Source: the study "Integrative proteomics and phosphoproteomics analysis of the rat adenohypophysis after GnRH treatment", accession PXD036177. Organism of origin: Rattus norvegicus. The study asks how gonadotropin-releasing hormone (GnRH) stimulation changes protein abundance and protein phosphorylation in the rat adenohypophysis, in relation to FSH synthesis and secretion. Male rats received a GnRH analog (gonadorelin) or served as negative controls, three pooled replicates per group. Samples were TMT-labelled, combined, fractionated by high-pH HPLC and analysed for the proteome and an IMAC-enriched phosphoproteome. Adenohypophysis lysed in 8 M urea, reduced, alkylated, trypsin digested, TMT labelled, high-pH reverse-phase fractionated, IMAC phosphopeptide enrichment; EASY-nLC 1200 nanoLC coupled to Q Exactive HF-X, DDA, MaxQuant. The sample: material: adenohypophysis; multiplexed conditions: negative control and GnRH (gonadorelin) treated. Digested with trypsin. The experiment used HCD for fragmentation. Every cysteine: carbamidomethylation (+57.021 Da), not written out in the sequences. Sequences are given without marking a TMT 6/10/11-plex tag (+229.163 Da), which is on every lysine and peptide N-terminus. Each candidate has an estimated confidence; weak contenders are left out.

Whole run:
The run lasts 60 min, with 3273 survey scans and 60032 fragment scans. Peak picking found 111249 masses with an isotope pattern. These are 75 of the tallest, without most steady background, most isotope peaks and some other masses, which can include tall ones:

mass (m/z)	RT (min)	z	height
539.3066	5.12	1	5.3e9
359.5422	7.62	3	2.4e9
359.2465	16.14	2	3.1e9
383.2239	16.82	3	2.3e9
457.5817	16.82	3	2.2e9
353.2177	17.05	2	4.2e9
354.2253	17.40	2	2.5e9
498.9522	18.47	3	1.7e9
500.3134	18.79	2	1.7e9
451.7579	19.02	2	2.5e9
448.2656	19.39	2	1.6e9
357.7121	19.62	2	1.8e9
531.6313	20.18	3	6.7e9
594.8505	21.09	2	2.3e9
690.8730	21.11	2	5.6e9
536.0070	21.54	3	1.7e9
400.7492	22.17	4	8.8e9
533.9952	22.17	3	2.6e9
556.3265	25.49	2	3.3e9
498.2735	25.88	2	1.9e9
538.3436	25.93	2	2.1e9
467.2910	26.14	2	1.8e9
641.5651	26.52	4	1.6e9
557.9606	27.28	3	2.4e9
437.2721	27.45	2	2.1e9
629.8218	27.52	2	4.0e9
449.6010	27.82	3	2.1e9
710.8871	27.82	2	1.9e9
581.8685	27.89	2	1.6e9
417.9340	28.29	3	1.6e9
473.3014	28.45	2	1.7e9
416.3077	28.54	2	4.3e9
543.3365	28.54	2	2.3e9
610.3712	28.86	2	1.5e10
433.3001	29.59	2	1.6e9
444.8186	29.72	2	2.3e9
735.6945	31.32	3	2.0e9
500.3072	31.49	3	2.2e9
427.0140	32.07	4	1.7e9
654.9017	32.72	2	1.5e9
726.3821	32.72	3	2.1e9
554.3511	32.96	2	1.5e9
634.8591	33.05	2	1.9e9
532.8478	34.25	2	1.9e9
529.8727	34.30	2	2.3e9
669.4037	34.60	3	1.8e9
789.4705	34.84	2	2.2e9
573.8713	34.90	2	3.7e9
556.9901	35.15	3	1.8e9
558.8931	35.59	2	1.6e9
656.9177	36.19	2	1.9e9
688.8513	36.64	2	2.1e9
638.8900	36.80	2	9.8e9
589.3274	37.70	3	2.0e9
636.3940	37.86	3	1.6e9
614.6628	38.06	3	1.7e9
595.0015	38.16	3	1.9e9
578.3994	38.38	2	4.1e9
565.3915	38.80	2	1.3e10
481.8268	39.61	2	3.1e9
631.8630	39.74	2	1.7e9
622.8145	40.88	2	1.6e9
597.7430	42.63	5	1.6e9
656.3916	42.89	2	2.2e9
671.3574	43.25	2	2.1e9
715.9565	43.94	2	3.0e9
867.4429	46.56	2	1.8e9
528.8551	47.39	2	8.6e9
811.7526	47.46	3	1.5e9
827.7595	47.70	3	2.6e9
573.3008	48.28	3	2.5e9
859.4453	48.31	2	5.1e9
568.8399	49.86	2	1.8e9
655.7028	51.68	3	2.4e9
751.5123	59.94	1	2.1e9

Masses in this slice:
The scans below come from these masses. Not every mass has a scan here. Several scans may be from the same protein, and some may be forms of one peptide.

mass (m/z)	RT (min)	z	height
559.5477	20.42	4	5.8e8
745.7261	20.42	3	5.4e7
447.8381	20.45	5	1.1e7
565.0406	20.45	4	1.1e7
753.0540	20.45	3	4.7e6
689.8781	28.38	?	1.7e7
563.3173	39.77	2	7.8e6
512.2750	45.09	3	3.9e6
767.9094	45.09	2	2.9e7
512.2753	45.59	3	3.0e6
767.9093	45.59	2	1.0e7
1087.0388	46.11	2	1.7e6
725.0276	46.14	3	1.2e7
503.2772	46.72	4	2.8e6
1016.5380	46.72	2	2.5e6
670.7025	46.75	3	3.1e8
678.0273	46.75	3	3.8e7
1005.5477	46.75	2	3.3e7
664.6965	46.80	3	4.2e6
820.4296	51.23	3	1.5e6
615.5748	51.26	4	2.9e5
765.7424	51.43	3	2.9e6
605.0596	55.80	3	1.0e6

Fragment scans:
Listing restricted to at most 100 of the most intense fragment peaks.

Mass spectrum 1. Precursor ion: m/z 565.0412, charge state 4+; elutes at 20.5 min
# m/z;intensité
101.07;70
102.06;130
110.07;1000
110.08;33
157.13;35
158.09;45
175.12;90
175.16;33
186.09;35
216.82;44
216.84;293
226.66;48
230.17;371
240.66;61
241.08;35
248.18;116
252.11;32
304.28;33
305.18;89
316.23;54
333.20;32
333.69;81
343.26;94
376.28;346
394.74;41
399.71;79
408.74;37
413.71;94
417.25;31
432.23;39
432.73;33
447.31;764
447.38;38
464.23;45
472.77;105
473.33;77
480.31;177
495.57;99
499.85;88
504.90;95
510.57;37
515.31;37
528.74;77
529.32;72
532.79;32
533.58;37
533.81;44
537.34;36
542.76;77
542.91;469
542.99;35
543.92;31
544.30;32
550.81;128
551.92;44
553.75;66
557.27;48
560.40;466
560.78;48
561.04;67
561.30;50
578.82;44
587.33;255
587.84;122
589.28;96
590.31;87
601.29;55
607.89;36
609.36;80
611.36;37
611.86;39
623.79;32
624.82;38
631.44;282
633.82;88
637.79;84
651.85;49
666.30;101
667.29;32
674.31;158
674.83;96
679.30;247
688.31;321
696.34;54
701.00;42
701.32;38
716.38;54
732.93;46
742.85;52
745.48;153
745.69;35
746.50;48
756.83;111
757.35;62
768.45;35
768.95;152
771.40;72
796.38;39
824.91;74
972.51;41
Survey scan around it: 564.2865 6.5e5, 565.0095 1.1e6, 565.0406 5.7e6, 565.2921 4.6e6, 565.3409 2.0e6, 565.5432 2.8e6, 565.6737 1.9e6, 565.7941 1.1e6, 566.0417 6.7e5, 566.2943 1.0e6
Potential peptides:
  IHEGCEEPATHNALAK with a sodium ion in place of a proton (+21.982 Da); the site is not settled [very likely, 90%]
Ion assignments: 376.28 -> y1; 447.31 -> y2; 560.40 -> y3; 631.44 -> y4; 745.48 -> y5; 651.85 -> y10^2; 716.38 -> y11^2; 796.38 -> y12^2; 824.91 -> y13^2; 343.26 -> b1; 480.31 -> b2; 240.66 -> b2^2; 609.36 -> b3; 305.18 -> b3^2; 333.69 -> b4^2; 413.71 -> b5^2; 553.75 -> b7^2; 637.79 -> b9^2; 688.31 -> b10^2; 756.83 -> b11^2; 504.90 -> b11^3; 542.91 -> b12^3; 679.30 -> b10-H2O^2; 560.78 -> parent-NH3^4; 158.09 -> internal NA-CO; 186.09 -> internal NA; 252.11 -> internal HN; 102.06 -> imm E; 110.07 -> imm H; 230.17 -> whole tag

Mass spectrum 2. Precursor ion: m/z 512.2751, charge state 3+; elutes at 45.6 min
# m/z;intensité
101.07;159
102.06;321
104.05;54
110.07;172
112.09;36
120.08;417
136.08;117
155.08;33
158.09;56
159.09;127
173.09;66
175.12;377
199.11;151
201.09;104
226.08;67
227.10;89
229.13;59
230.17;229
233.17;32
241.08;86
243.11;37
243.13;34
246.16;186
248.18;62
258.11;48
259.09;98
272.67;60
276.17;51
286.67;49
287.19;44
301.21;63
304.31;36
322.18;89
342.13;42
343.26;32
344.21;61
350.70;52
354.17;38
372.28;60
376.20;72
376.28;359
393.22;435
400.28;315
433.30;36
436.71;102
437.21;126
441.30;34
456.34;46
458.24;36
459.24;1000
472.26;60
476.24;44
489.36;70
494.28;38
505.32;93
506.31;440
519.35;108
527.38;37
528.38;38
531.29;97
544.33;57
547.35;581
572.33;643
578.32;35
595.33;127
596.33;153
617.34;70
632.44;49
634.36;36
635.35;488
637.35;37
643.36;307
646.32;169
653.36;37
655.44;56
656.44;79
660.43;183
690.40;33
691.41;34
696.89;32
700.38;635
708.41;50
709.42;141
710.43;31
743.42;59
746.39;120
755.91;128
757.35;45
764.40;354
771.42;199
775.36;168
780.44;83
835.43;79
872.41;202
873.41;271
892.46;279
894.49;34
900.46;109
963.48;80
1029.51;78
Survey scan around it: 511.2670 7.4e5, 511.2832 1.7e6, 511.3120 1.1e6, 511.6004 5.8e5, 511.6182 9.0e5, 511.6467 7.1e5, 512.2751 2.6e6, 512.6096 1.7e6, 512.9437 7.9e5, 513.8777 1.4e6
Potential peptides:
  NN(+0.98)LAGAEELFAR [very likely, 95%]
Ion assignments: 175.12 -> y1; 246.16 -> y2; 393.22 -> y3; 506.31 -> y4; 635.35 -> y5; 764.40 -> y6; 835.43 -> y7; 892.46 -> y8; 963.48 -> y9; 344.21 -> b1; 459.24 -> b2; 572.33 -> b3; 643.36 -> b4; 700.38 -> b5; 771.42 -> b6; 900.46 -> b7; 1029.51 -> b8; 158.09 -> y1-NH3; 229.13 -> y2-NH3; 376.20 -> y3-NH3; 617.34 -> y5-H2O; 746.39 -> y6-H2O; 544.33 -> a3; 743.42 -> a6; 173.09 -> internal AE-CO; 201.09 -> internal AE; 241.08 -> internal EE-H2O; 243.13 -> internal EL; 258.11 -> internal GAE; 259.09 -> internal EE; 102.06 -> imm E; 112.09 -> imm R-NH3; 120.08 -> imm F; 230.17 -> whole tag

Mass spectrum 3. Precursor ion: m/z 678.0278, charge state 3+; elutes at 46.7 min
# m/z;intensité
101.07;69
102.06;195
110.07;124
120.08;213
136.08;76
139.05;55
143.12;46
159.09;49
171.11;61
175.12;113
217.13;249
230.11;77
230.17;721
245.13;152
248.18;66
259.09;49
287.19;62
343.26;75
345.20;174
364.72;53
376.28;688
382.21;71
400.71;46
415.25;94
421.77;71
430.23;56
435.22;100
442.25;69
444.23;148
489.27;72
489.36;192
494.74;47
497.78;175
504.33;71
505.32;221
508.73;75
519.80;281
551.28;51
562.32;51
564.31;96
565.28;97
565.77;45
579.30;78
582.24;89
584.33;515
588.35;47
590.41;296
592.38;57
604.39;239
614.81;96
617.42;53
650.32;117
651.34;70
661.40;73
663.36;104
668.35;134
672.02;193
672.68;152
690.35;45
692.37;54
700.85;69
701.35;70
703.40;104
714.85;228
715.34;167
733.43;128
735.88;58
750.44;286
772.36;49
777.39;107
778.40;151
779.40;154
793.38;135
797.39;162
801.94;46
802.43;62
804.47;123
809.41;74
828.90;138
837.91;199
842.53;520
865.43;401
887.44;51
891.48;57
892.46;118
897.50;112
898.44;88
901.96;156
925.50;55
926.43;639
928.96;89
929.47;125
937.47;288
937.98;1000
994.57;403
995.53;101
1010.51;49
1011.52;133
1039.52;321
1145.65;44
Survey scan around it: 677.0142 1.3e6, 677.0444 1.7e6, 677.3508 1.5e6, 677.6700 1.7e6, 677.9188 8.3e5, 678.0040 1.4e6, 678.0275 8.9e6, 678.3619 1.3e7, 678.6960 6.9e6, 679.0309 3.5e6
Potential peptides: unassigned

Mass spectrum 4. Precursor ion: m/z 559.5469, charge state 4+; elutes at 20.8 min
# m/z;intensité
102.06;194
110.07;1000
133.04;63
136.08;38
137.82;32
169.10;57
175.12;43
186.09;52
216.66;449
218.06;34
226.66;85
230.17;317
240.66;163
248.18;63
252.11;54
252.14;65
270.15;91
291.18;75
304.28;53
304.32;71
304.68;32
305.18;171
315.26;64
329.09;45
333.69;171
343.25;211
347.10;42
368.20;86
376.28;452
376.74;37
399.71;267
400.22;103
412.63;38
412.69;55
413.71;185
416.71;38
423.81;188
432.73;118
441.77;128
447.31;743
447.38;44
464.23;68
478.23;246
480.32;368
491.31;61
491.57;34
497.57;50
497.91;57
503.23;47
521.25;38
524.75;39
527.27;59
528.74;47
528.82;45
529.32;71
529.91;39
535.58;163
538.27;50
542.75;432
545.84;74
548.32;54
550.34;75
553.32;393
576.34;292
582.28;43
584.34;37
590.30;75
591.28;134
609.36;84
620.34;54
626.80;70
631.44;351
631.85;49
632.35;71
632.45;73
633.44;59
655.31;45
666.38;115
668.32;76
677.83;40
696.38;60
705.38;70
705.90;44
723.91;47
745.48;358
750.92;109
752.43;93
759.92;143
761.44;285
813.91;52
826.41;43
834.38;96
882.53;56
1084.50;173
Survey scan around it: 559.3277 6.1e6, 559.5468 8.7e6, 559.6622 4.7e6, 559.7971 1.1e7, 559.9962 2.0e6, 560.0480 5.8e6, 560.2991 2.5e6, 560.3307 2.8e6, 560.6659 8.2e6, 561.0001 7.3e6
Compared with scan 1, this peptide measures about 21.98 Da lighter. The peaks in common include that scan's b3, b3^2, b4^2, b5^2, y1, y2, y4 and y5. Shifted by that mass, divided by the ion's charge: scan 1's b7^2 to 542.75, b9^2 to 626.80, b11^3 to 497.57, b12^3 to 535.58, y13^2 to 813.91.
Potential peptides:
  IHEGCEEPATHNALAK [near certain, 99%]
Ion assignments: 376.28 -> y1; 447.31 -> y2; 631.44 -> y4; 745.48 -> y5; 441.77 -> y6^2; 576.34 -> y9^2; 705.38 -> y11^2; 813.91 -> y13^2; 343.25 -> b1; 480.32 -> b2; 240.66 -> b2^2; 609.36 -> b3; 305.18 -> b3^2; 666.38 -> b4; 333.69 -> b4^2; 826.41 -> b5; 413.71 -> b5^2; 478.23 -> b6^2; 1084.50 -> b7; 542.75 -> b7^2; 591.28 -> b8^2; 626.80 -> b9^2; 497.57 -> b11^3; 535.58 -> b12^3; 632.35 -> y10-NH3^2; 696.38 -> y11-H2O^2; 582.28 -> b8-H2O^2; 668.32 -> b10-H2O^2; 315.26 -> a1; 169.10 -> internal PA; 186.09 -> internal NA; 218.06 -> internal GC; 252.11 -> internal HN; 252.14 -> internal PAT-H2O; 270.15 -> internal PAT; 329.09 -> internal EGC-H2O; 347.10 -> internal EGC; 521.25 -> internal PATHN; 102.06 -> imm E; 110.07 -> imm H; 133.04 -> imm C(cam); 230.17 -> whole tag; 497.91 -> b11^3 isotope

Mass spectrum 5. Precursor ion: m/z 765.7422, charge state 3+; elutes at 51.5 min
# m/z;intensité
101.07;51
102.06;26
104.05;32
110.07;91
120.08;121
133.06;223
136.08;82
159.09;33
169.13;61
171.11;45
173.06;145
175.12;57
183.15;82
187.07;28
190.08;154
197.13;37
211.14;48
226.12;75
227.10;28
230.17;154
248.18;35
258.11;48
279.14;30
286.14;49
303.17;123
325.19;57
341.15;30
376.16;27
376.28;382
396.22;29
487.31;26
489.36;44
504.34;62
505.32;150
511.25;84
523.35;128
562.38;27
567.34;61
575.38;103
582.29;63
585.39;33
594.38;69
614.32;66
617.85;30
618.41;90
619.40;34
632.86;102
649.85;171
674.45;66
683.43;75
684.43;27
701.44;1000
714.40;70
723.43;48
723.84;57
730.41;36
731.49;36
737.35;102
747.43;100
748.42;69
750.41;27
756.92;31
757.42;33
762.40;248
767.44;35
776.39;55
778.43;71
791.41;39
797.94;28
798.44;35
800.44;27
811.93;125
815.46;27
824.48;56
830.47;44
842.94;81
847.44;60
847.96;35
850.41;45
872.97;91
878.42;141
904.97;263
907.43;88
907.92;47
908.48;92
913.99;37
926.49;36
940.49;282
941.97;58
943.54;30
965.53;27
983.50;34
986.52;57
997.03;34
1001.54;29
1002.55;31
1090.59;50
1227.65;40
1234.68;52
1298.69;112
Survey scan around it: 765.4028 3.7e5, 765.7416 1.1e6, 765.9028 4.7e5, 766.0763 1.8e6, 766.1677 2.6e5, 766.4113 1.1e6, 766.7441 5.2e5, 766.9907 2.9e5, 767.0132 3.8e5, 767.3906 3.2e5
Potential peptides:
  LLEMNLM(+15.99)HAPQVADAILGN [near certain, 98%]
Ion assignments: 133.06 -> y1; 190.08 -> y2; 303.17 -> y3; 585.39 -> b3; 830.47 -> b5; 943.54 -> b6; 1090.59 -> b7; 1227.65 -> b8; 614.32 -> b8^2; 1298.69 -> b9; 649.85 -> b9^2; 762.40 -> b11^2; 811.93 -> b12^2; 904.97 -> b14^2; 940.49 -> b15^2; 997.03 -> b16^2; 173.06 -> y2-NH3; 286.14 -> y3-NH3; 1234.68 -> b9-CH4SO; 258.11 -> internal ADA; 325.19 -> internal PQV; 511.25 -> internal PQVAD; 582.29 -> internal PQVADA; 101.07 -> imm Q; 102.06 -> imm E; 104.05 -> imm M; 110.07 -> imm H; 230.17 -> whole tag

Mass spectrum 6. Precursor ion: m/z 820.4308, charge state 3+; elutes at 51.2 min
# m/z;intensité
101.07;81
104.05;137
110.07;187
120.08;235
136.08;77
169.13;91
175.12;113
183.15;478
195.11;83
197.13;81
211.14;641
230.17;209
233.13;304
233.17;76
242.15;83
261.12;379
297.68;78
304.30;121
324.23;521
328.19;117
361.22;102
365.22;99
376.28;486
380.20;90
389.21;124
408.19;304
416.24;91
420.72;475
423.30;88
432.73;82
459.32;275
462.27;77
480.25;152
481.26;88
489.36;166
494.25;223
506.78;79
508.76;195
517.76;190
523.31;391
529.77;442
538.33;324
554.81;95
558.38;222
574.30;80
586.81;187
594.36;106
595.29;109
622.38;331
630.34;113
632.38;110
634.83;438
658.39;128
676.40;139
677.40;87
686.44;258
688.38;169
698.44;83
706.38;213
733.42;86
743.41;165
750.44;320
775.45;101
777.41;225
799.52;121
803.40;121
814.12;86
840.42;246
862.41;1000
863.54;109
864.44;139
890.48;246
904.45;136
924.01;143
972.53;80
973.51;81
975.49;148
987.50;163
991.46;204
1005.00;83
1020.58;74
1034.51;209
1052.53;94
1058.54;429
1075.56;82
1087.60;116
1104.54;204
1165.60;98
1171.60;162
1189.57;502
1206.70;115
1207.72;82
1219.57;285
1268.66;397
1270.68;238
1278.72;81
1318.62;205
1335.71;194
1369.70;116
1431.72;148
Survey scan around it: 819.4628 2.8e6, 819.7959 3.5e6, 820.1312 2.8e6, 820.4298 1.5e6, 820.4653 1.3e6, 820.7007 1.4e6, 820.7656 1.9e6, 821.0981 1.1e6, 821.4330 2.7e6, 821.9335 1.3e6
Potential peptides:
  HNIMDFAMPYFIQVM(+15.99)K [near certain, 99%]
Ion assignments: 376.28 -> y1; 523.31 -> y2; 622.38 -> y3; 750.44 -> y4; 481.26 -> b2; 594.36 -> b3; 297.68 -> b3^2; 840.42 -> b5; 420.72 -> b5^2; 987.50 -> b6; 494.25 -> b6^2; 1058.54 -> b7; 529.77 -> b7^2; 1189.57 -> b8; 595.29 -> b8^2; 459.32 -> y2-CH4SO; 558.38 -> y3-CH4SO; 686.44 -> y4-CH4SO; 733.42 -> y4-NH3; 799.52 -> y5-CH4SO; 408.19 -> internal PYF; 101.07 -> imm Q; 104.05 -> imm M; 110.07 -> imm H; 120.08 -> imm F; 136.08 -> imm Y; 230.17 -> whole tag
Likely co-fragmented peptide: NFSGAASTSLLGPPPGLLTPPVATDLSQNAR/4 at m/z 820.45, with 175.12 -> y1; 688.38 -> y6; 777.41 -> b6; 803.40 -> y7; 864.44 -> b7; 904.45 -> y8; 975.49 -> y9; 1052.53 -> b9; 1165.60 -> b10; 1171.60 -> y11; 1268.66 -> y12; 1335.71 -> b12

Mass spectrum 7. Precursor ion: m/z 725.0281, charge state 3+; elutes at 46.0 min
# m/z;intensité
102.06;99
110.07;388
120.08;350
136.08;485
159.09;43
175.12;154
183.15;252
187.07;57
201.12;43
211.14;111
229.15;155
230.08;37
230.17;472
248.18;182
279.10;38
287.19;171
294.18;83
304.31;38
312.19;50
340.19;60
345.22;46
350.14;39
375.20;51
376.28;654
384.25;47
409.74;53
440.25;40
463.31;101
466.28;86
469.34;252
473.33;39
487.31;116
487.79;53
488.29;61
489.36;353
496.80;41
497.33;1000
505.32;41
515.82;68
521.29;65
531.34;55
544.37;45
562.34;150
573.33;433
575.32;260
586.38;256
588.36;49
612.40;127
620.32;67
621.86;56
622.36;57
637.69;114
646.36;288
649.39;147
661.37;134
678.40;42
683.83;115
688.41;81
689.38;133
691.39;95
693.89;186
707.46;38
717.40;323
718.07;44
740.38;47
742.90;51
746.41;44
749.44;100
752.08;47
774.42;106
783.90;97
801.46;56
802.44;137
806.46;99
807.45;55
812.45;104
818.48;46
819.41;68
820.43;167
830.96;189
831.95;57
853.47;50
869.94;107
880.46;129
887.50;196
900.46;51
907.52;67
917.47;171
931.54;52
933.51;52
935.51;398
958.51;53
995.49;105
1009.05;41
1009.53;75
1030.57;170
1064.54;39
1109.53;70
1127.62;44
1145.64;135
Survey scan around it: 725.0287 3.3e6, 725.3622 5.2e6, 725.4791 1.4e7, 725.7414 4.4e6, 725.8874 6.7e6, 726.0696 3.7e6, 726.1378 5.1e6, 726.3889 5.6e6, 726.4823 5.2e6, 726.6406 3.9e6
Potential peptides:
  TSIDAYDNFDNISLAQ(+0.98)R [near certain, 98%]
Ion assignments: 175.12 -> y1; 375.20 -> y3; 488.29 -> y4; 575.32 -> y5; 688.41 -> y6; 802.44 -> y7; 917.47 -> y8; 1064.54 -> y9; 531.34 -> b3; 646.36 -> b4; 717.40 -> b5; 880.46 -> b6; 995.49 -> b7; 1109.53 -> b8; 350.14 -> internal DAY; 120.08 -> imm F; 136.08 -> imm Y; 230.17 -> whole tag

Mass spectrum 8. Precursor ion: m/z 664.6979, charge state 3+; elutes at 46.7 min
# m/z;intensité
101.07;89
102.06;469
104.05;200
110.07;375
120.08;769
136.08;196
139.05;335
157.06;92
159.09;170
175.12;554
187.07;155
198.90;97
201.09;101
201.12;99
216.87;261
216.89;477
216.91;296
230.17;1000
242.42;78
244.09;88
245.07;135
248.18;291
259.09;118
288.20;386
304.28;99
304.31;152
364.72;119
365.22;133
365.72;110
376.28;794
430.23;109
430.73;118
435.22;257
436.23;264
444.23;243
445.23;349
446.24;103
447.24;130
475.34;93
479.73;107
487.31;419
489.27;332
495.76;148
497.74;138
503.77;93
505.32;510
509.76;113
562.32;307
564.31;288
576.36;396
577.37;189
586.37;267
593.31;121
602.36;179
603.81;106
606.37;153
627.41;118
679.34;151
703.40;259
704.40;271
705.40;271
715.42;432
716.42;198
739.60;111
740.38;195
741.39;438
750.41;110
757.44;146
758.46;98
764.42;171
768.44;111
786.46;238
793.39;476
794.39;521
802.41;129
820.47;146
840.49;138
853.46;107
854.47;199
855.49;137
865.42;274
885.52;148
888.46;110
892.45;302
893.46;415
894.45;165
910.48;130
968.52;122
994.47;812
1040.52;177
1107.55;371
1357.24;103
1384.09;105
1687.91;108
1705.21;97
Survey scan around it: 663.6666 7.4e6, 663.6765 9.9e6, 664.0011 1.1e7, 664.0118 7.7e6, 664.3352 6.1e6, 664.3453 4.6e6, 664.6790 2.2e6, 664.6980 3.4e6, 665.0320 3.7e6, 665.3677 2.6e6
Potential peptides:
  GQFSTDELVAEVE(-18.01)K [toss-up, 60%]
  GQFSTDELVAE(-18.01)VEK [long shot, 20%]
Ion assignments, taking the likeliest candidate: 376.28 -> y1; 487.31 -> y2; 586.37 -> y3; 715.42 -> y4; 786.46 -> y5; 885.52 -> y6; 853.46 -> y13^2; 562.32 -> b3; 750.41 -> b5; 865.42 -> b6; 994.47 -> b7; 1107.55 -> b8; 768.44 -> y5-H2O; 1687.91 -> y13-H2O; 101.07 -> imm Q; 102.06 -> imm E; 120.08 -> imm F; 230.17 -> whole tag

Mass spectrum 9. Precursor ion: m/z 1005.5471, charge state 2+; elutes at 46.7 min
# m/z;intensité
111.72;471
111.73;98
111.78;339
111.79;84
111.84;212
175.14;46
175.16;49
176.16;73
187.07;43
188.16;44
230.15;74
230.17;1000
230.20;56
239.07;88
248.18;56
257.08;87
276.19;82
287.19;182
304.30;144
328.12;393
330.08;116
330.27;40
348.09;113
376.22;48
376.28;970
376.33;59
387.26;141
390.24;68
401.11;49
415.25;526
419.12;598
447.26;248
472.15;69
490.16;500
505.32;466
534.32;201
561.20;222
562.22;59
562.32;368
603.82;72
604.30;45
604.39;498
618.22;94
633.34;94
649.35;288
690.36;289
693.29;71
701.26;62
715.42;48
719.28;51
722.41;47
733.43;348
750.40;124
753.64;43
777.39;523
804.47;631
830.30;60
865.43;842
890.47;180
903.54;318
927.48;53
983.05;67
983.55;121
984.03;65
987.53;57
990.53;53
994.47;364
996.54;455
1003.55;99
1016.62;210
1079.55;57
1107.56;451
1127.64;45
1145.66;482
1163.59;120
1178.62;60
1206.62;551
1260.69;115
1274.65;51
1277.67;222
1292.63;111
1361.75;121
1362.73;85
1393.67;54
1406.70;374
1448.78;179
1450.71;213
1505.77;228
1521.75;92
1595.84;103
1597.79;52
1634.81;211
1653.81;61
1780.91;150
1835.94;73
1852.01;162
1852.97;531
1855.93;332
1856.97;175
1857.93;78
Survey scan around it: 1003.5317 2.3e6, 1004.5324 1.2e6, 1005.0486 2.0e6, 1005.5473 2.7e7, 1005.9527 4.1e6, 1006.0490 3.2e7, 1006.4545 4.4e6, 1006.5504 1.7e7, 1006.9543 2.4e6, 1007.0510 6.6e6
Potential peptides:
  GQFSTDELVAEVEK [near certain, 99%]
Ion assignments: 376.28 -> y1; 505.32 -> y2; 604.39 -> y3; 733.43 -> y4; 804.47 -> y5; 903.54 -> y6; 1016.62 -> y7; 1145.66 -> y8; 1260.69 -> y9; 1361.75 -> y10; 1448.78 -> y11; 1595.84 -> y12; 287.19 -> b1; 415.25 -> b2; 562.32 -> b3; 649.35 -> b4; 750.40 -> b5; 865.43 -> b6; 994.47 -> b7; 1107.56 -> b8; 1206.62 -> b9; 1277.67 -> b10; 1406.70 -> b11; 1505.77 -> b12; 1634.81 -> b13; 715.42 -> y4-H2O; 1127.64 -> y8-H2O; 387.26 -> a2; 534.32 -> a3; 722.41 -> a5; 1178.62 -> a9; 996.54 -> parent-H2O^2; 230.17 -> whole tag

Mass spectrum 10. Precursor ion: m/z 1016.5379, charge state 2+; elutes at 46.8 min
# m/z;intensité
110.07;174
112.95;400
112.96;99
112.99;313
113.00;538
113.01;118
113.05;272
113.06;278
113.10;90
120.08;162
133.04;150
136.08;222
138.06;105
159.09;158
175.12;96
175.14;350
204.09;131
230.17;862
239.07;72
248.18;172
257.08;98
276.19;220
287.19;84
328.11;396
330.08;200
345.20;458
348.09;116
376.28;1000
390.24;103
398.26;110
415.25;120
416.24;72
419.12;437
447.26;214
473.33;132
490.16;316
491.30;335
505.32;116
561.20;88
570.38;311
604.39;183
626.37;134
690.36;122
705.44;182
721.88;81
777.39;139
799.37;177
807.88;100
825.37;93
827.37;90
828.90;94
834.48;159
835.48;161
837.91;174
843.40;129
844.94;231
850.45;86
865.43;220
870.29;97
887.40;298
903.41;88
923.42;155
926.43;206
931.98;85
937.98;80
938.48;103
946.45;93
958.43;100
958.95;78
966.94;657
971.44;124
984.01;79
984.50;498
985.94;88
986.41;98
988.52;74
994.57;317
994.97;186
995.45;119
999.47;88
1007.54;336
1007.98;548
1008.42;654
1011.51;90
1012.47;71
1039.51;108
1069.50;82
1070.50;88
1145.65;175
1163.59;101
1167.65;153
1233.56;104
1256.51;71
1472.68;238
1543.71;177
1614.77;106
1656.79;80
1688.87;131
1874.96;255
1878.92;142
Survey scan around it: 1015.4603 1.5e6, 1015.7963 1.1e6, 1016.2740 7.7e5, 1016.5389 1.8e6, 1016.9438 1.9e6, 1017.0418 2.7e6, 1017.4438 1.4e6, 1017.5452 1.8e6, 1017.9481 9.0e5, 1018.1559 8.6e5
Potential peptides:
  GQFSTDELVAEVEK, carrying a sodium ion in place of a proton (+21.982 Da) at an undetermined site [toss-up, 40%]
Ion assignments: 376.28 -> y1; 505.32 -> y2; 604.39 -> y3; 1167.65 -> y8; 287.19 -> b1; 415.25 -> b2; 865.43 -> b6; 1656.79 -> b13; 1007.54 -> parent-H2O^2; 120.08 -> imm F; 230.17 -> whole tag

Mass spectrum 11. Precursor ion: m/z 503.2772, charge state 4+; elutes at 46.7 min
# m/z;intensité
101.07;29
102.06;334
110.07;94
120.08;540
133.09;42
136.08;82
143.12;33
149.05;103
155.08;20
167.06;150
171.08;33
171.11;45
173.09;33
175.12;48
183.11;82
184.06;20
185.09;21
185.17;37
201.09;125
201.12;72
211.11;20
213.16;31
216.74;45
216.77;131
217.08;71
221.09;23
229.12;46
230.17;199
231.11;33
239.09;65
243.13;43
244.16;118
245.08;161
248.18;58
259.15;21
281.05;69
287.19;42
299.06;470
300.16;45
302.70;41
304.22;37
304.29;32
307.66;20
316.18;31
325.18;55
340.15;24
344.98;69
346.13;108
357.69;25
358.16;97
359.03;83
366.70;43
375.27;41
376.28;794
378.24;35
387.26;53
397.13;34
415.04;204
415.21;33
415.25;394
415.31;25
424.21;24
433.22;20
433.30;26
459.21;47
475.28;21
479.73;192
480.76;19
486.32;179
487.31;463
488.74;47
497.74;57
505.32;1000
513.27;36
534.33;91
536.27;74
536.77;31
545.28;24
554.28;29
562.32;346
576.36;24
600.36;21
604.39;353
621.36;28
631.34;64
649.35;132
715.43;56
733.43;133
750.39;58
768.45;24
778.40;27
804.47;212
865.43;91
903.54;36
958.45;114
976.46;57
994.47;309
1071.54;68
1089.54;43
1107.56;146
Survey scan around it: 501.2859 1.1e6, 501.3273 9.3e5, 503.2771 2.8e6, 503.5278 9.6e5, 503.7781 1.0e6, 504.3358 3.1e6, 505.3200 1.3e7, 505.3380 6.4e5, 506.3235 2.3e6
Same neutral mass as scan 9, at another charge and at about the same time. The peaks in common include that scan's b7, b8, y1, y2, y3, y4, y5 and y6.
Potential peptides:
  GQFSTDELVAEVEK [near certain, 99%]
Ion assignments: 376.28 -> y1; 505.32 -> y2; 604.39 -> y3; 302.70 -> y3^2; 733.43 -> y4; 804.47 -> y5; 903.54 -> y6; 287.19 -> b1; 415.25 -> b2; 562.32 -> b3; 649.35 -> b4; 750.39 -> b5; 865.43 -> b6; 994.47 -> b7; 1107.56 -> b8; 487.31 -> y2-H2O; 244.16 -> y2-H2O^2; 715.43 -> y4-H2O; 631.34 -> b4-H2O; 976.46 -> b7-H2O; 1089.54 -> b8-H2O; 387.26 -> a2; 534.33 -> a3; 621.36 -> a4; 143.12 -> internal VA-CO; 171.11 -> internal VA; 173.09 -> internal AE-CO; 185.17 -> internal LV-CO; 201.09 -> internal AE; 201.12 -> internal EV-CO; 211.11 -> internal EV-H2O; 213.16 -> internal LV; 217.08 -> internal TD; 229.12 -> internal EV; 243.13 -> internal EL; 245.08 -> internal DE; 300.16 -> internal VAE; 340.15 -> internal DEL-H2O; 346.13 -> internal TDE; 358.16 -> internal DEL; 459.21 -> internal TDEL; 101.07 -> imm Q; 102.06 -> imm E; 120.08 -> imm F; 230.17 -> whole tag

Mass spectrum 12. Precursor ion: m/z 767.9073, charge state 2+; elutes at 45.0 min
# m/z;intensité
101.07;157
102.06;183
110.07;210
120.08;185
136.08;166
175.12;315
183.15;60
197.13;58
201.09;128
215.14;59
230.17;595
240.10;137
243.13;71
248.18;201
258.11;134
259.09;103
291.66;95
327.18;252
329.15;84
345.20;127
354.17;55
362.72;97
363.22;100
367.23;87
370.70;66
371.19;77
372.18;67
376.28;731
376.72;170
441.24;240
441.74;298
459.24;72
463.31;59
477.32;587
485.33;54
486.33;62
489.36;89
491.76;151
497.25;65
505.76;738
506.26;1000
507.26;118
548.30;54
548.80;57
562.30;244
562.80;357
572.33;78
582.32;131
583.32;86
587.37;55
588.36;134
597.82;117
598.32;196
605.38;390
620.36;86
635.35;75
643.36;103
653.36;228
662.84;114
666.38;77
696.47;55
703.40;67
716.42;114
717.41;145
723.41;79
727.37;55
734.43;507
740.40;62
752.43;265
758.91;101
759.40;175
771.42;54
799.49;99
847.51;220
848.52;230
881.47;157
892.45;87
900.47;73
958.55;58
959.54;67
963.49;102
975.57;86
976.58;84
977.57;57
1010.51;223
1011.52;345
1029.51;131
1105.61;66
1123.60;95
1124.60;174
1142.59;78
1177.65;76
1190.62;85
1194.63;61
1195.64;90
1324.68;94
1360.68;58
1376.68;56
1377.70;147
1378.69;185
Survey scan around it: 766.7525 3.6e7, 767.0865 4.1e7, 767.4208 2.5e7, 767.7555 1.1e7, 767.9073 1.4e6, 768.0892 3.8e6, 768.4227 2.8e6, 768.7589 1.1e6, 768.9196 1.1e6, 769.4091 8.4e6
The same neutral mass as scan 2, in a different charge state. A modification may sit on another residue here, which would move the fragments between the two sites. Shared peaks include scan 2's b4, b6, b7, b8, y1, y5, y8 and y9.
Potential peptides:
  N(+0.98)NLAGAEELFAR [very likely, 85%]
Ion assignments: 175.12 -> y1; 635.35 -> y5; 892.45 -> y8; 963.49 -> y9; 1190.62 -> y11; 345.20 -> b1; 459.24 -> b2; 572.33 -> b3; 643.36 -> b4; 771.42 -> b6; 900.47 -> b7; 1029.51 -> b8; 1142.59 -> b9; 1360.68 -> b11; 758.91 -> parent-H2O^2; 759.40 -> parent-NH3^2; 102.06 -> imm E; 120.08 -> imm F; 230.17 -> whole tag

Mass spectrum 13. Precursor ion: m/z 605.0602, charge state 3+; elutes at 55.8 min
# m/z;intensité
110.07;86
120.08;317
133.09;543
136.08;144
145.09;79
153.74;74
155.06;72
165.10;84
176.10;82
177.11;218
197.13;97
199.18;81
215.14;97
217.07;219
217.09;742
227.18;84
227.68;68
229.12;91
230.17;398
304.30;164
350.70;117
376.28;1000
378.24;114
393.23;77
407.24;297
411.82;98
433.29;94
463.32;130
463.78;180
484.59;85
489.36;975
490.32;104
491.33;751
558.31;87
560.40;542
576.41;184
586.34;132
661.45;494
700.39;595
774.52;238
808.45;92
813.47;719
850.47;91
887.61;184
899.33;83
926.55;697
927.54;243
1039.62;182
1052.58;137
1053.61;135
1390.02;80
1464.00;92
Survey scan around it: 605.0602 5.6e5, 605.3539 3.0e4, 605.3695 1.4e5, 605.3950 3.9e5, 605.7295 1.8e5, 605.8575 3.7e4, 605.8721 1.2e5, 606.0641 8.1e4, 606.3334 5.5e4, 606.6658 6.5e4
Potential peptides:
  N(+0.98)LQNLLILTAIK [likely, 75%]
  NLQ(+0.98)NLLILTAIK [long shot, 20%]
Ion assignments, taking the likeliest candidate: 376.28 -> y1; 489.36 -> y2; 560.40 -> y3; 661.45 -> y4; 774.52 -> y5; 887.61 -> y6; 586.34 -> b3; 700.39 -> b4; 813.47 -> b5; 926.55 -> b6; 197.13 -> internal LT-H2O; 199.18 -> internal LL-CO; 215.14 -> internal LT; 227.18 -> internal LL; 230.17 -> whole tag

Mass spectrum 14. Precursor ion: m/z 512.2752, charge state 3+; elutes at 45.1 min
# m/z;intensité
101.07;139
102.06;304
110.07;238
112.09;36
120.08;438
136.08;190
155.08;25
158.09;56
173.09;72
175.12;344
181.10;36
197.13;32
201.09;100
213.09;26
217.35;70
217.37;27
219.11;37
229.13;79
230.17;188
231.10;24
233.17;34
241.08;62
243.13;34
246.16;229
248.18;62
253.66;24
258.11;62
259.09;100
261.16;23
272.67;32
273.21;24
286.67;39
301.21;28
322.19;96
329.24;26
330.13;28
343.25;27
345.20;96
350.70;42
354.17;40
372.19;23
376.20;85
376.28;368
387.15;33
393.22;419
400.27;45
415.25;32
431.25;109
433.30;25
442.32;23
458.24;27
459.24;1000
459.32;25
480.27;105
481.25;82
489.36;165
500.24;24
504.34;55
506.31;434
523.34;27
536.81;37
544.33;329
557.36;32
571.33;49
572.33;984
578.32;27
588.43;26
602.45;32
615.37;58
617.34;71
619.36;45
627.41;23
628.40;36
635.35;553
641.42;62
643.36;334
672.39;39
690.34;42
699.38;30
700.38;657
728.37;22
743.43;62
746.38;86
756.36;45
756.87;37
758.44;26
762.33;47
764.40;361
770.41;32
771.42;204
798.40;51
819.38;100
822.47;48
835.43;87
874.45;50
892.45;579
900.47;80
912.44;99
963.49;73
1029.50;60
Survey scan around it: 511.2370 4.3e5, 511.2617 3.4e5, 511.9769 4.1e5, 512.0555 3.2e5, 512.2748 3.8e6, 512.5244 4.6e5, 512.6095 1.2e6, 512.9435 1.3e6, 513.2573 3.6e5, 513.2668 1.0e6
The same precursor as scan 2. A modification may sit on another residue here, which would move the fragments between the two sites. Shared peaks include scan 2's y2, y3, y4, y5, y6, y7, y8 and y9.
Potential peptides:
  N(+0.98)NLAGAEELFAR [very likely, 95%]
Ion assignments: 175.12 -> y1; 246.16 -> y2; 393.22 -> y3; 506.31 -> y4; 253.66 -> y4^2; 635.35 -> y5; 764.40 -> y6; 835.43 -> y7; 892.45 -> y8; 963.49 -> y9; 345.20 -> b1; 459.24 -> b2; 572.33 -> b3; 643.36 -> b4; 700.38 -> b5; 771.42 -> b6; 900.47 -> b7; 1029.50 -> b8; 158.09 -> y1-NH3; 229.13 -> y2-NH3; 376.20 -> y3-NH3; 617.34 -> y5-H2O; 746.38 -> y6-H2O; 874.45 -> y8-H2O; 431.25 -> a2; 544.33 -> a3; 615.37 -> a4; 672.39 -> a5; 743.43 -> a6; 173.09 -> internal AE-CO; 201.09 -> internal AE; 219.11 -> internal FA; 231.10 -> internal EE-CO; 233.17 -> internal LF-CO; 241.08 -> internal EE-H2O; 243.13 -> internal EL; 258.11 -> internal GAE; 259.09 -> internal EE; 261.16 -> internal LF; 330.13 -> internal AEE; 387.15 -> internal GAEE; 102.06 -> imm E; 112.09 -> imm R-NH3; 120.08 -> imm F; 230.17 -> whole tag

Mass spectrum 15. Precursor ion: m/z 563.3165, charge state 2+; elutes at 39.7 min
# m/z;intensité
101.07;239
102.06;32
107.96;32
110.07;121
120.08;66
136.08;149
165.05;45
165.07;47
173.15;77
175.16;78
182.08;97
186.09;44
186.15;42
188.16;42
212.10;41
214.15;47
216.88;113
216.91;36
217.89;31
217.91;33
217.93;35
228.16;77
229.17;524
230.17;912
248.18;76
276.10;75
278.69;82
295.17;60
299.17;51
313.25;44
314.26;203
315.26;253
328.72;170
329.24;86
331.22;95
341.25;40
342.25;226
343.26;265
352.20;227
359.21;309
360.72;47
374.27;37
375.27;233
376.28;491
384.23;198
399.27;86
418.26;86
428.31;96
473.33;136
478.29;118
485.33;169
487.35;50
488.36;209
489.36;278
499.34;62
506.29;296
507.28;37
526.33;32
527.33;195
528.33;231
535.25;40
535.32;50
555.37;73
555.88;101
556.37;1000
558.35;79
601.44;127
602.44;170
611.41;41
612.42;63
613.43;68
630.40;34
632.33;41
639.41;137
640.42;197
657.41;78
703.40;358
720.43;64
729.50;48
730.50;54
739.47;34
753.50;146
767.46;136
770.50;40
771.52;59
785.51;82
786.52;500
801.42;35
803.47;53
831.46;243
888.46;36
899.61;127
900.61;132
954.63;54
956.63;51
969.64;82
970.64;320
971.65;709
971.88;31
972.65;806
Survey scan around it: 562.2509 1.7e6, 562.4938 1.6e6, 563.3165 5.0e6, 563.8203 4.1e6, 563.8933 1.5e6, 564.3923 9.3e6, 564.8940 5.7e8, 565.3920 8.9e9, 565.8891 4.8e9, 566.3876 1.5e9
Potential peptides:
  VVGAM(+15.99)QLY [near certain, 99%]
Ion assignments: 182.08 -> y1; 295.17 -> y2; 329.24 -> b1; 428.31 -> b2; 485.33 -> b3; 556.37 -> b4; 703.40 -> b5; 831.46 -> b6; 639.41 -> b5-CH4SO; 767.46 -> b6-CH4SO; 803.47 -> a6; 101.07 -> imm Q; 136.08 -> imm Y; 230.17 -> whole tag

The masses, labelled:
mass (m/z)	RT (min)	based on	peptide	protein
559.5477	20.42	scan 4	IHEGCEEPATHNALAK	Cltc
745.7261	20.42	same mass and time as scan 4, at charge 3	IHEGCEEPATHNALAK	Cltc
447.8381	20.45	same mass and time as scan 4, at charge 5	IHEGCEEPATHNALAK	Cltc
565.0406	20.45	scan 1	IHEGCEEPATHNALAK, carrying a sodium ion in place of a proton (+21.982 Da) at an undetermined site	Cltc
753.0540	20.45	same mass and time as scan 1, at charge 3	IHEGCEEPATHNALAK, carrying a sodium ion in place of a proton (+21.982 Da) at an undetermined site	Cltc
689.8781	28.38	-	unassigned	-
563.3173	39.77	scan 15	VVGAM(+15.99)QLY	Cltc
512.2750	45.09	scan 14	N(+0.98)NLAGAEELFAR	Cltc
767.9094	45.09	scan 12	N(+0.98)NLAGAEELFAR	Cltc
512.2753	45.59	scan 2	NN(+0.98)LAGAEELFAR	Cltc
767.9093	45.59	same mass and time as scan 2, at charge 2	NN(+0.98)LAGAEELFAR	Cltc
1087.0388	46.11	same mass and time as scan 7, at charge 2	TSIDAYDNFDNISLAQ(+0.98)R	Cltc
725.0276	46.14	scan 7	TSIDAYDNFDNISLAQ(+0.98)R	Cltc
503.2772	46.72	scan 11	GQFSTDELVAEVEK	Cltc
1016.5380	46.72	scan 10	GQFSTDELVAEVEK plus a sodium ion in place of a proton (+21.982 Da), site not determined (only a guess)	Cltc, if the peptide is right
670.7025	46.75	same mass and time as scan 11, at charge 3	GQFSTDELVAEVEK	Cltc
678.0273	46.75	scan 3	unassigned	-
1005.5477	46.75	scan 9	GQFSTDELVAEVEK	Cltc
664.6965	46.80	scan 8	GQFSTDELVAEVE(-18.01)K (uncertain)	Cltc, if the peptide is right
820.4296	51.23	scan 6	HNIMDFAMPYFIQVM(+15.99)K	Cltc
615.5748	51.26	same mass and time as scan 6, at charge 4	HNIMDFAMPYFIQVM(+15.99)K	Cltc
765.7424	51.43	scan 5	LLEMNLM(+15.99)HAPQVADAILGN	Cltc
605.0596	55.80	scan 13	N(+0.98)LQNLLILTAIK (site uncertain)	Cltc

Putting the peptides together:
- Scans 1, 2, 4, 5, 6, 7, 9, 11, 12, 13, 14 and 15: 8 peptides of Clathrin heavy chain 1 (Cltc, P11442). These scans cover residues 177-184, 355-366, 584-602, 838-851, 866-881, 1023-1034, 1482-1498 and 1589-1604 of its 1675 residues. Scans 8 and 10 may belong here too.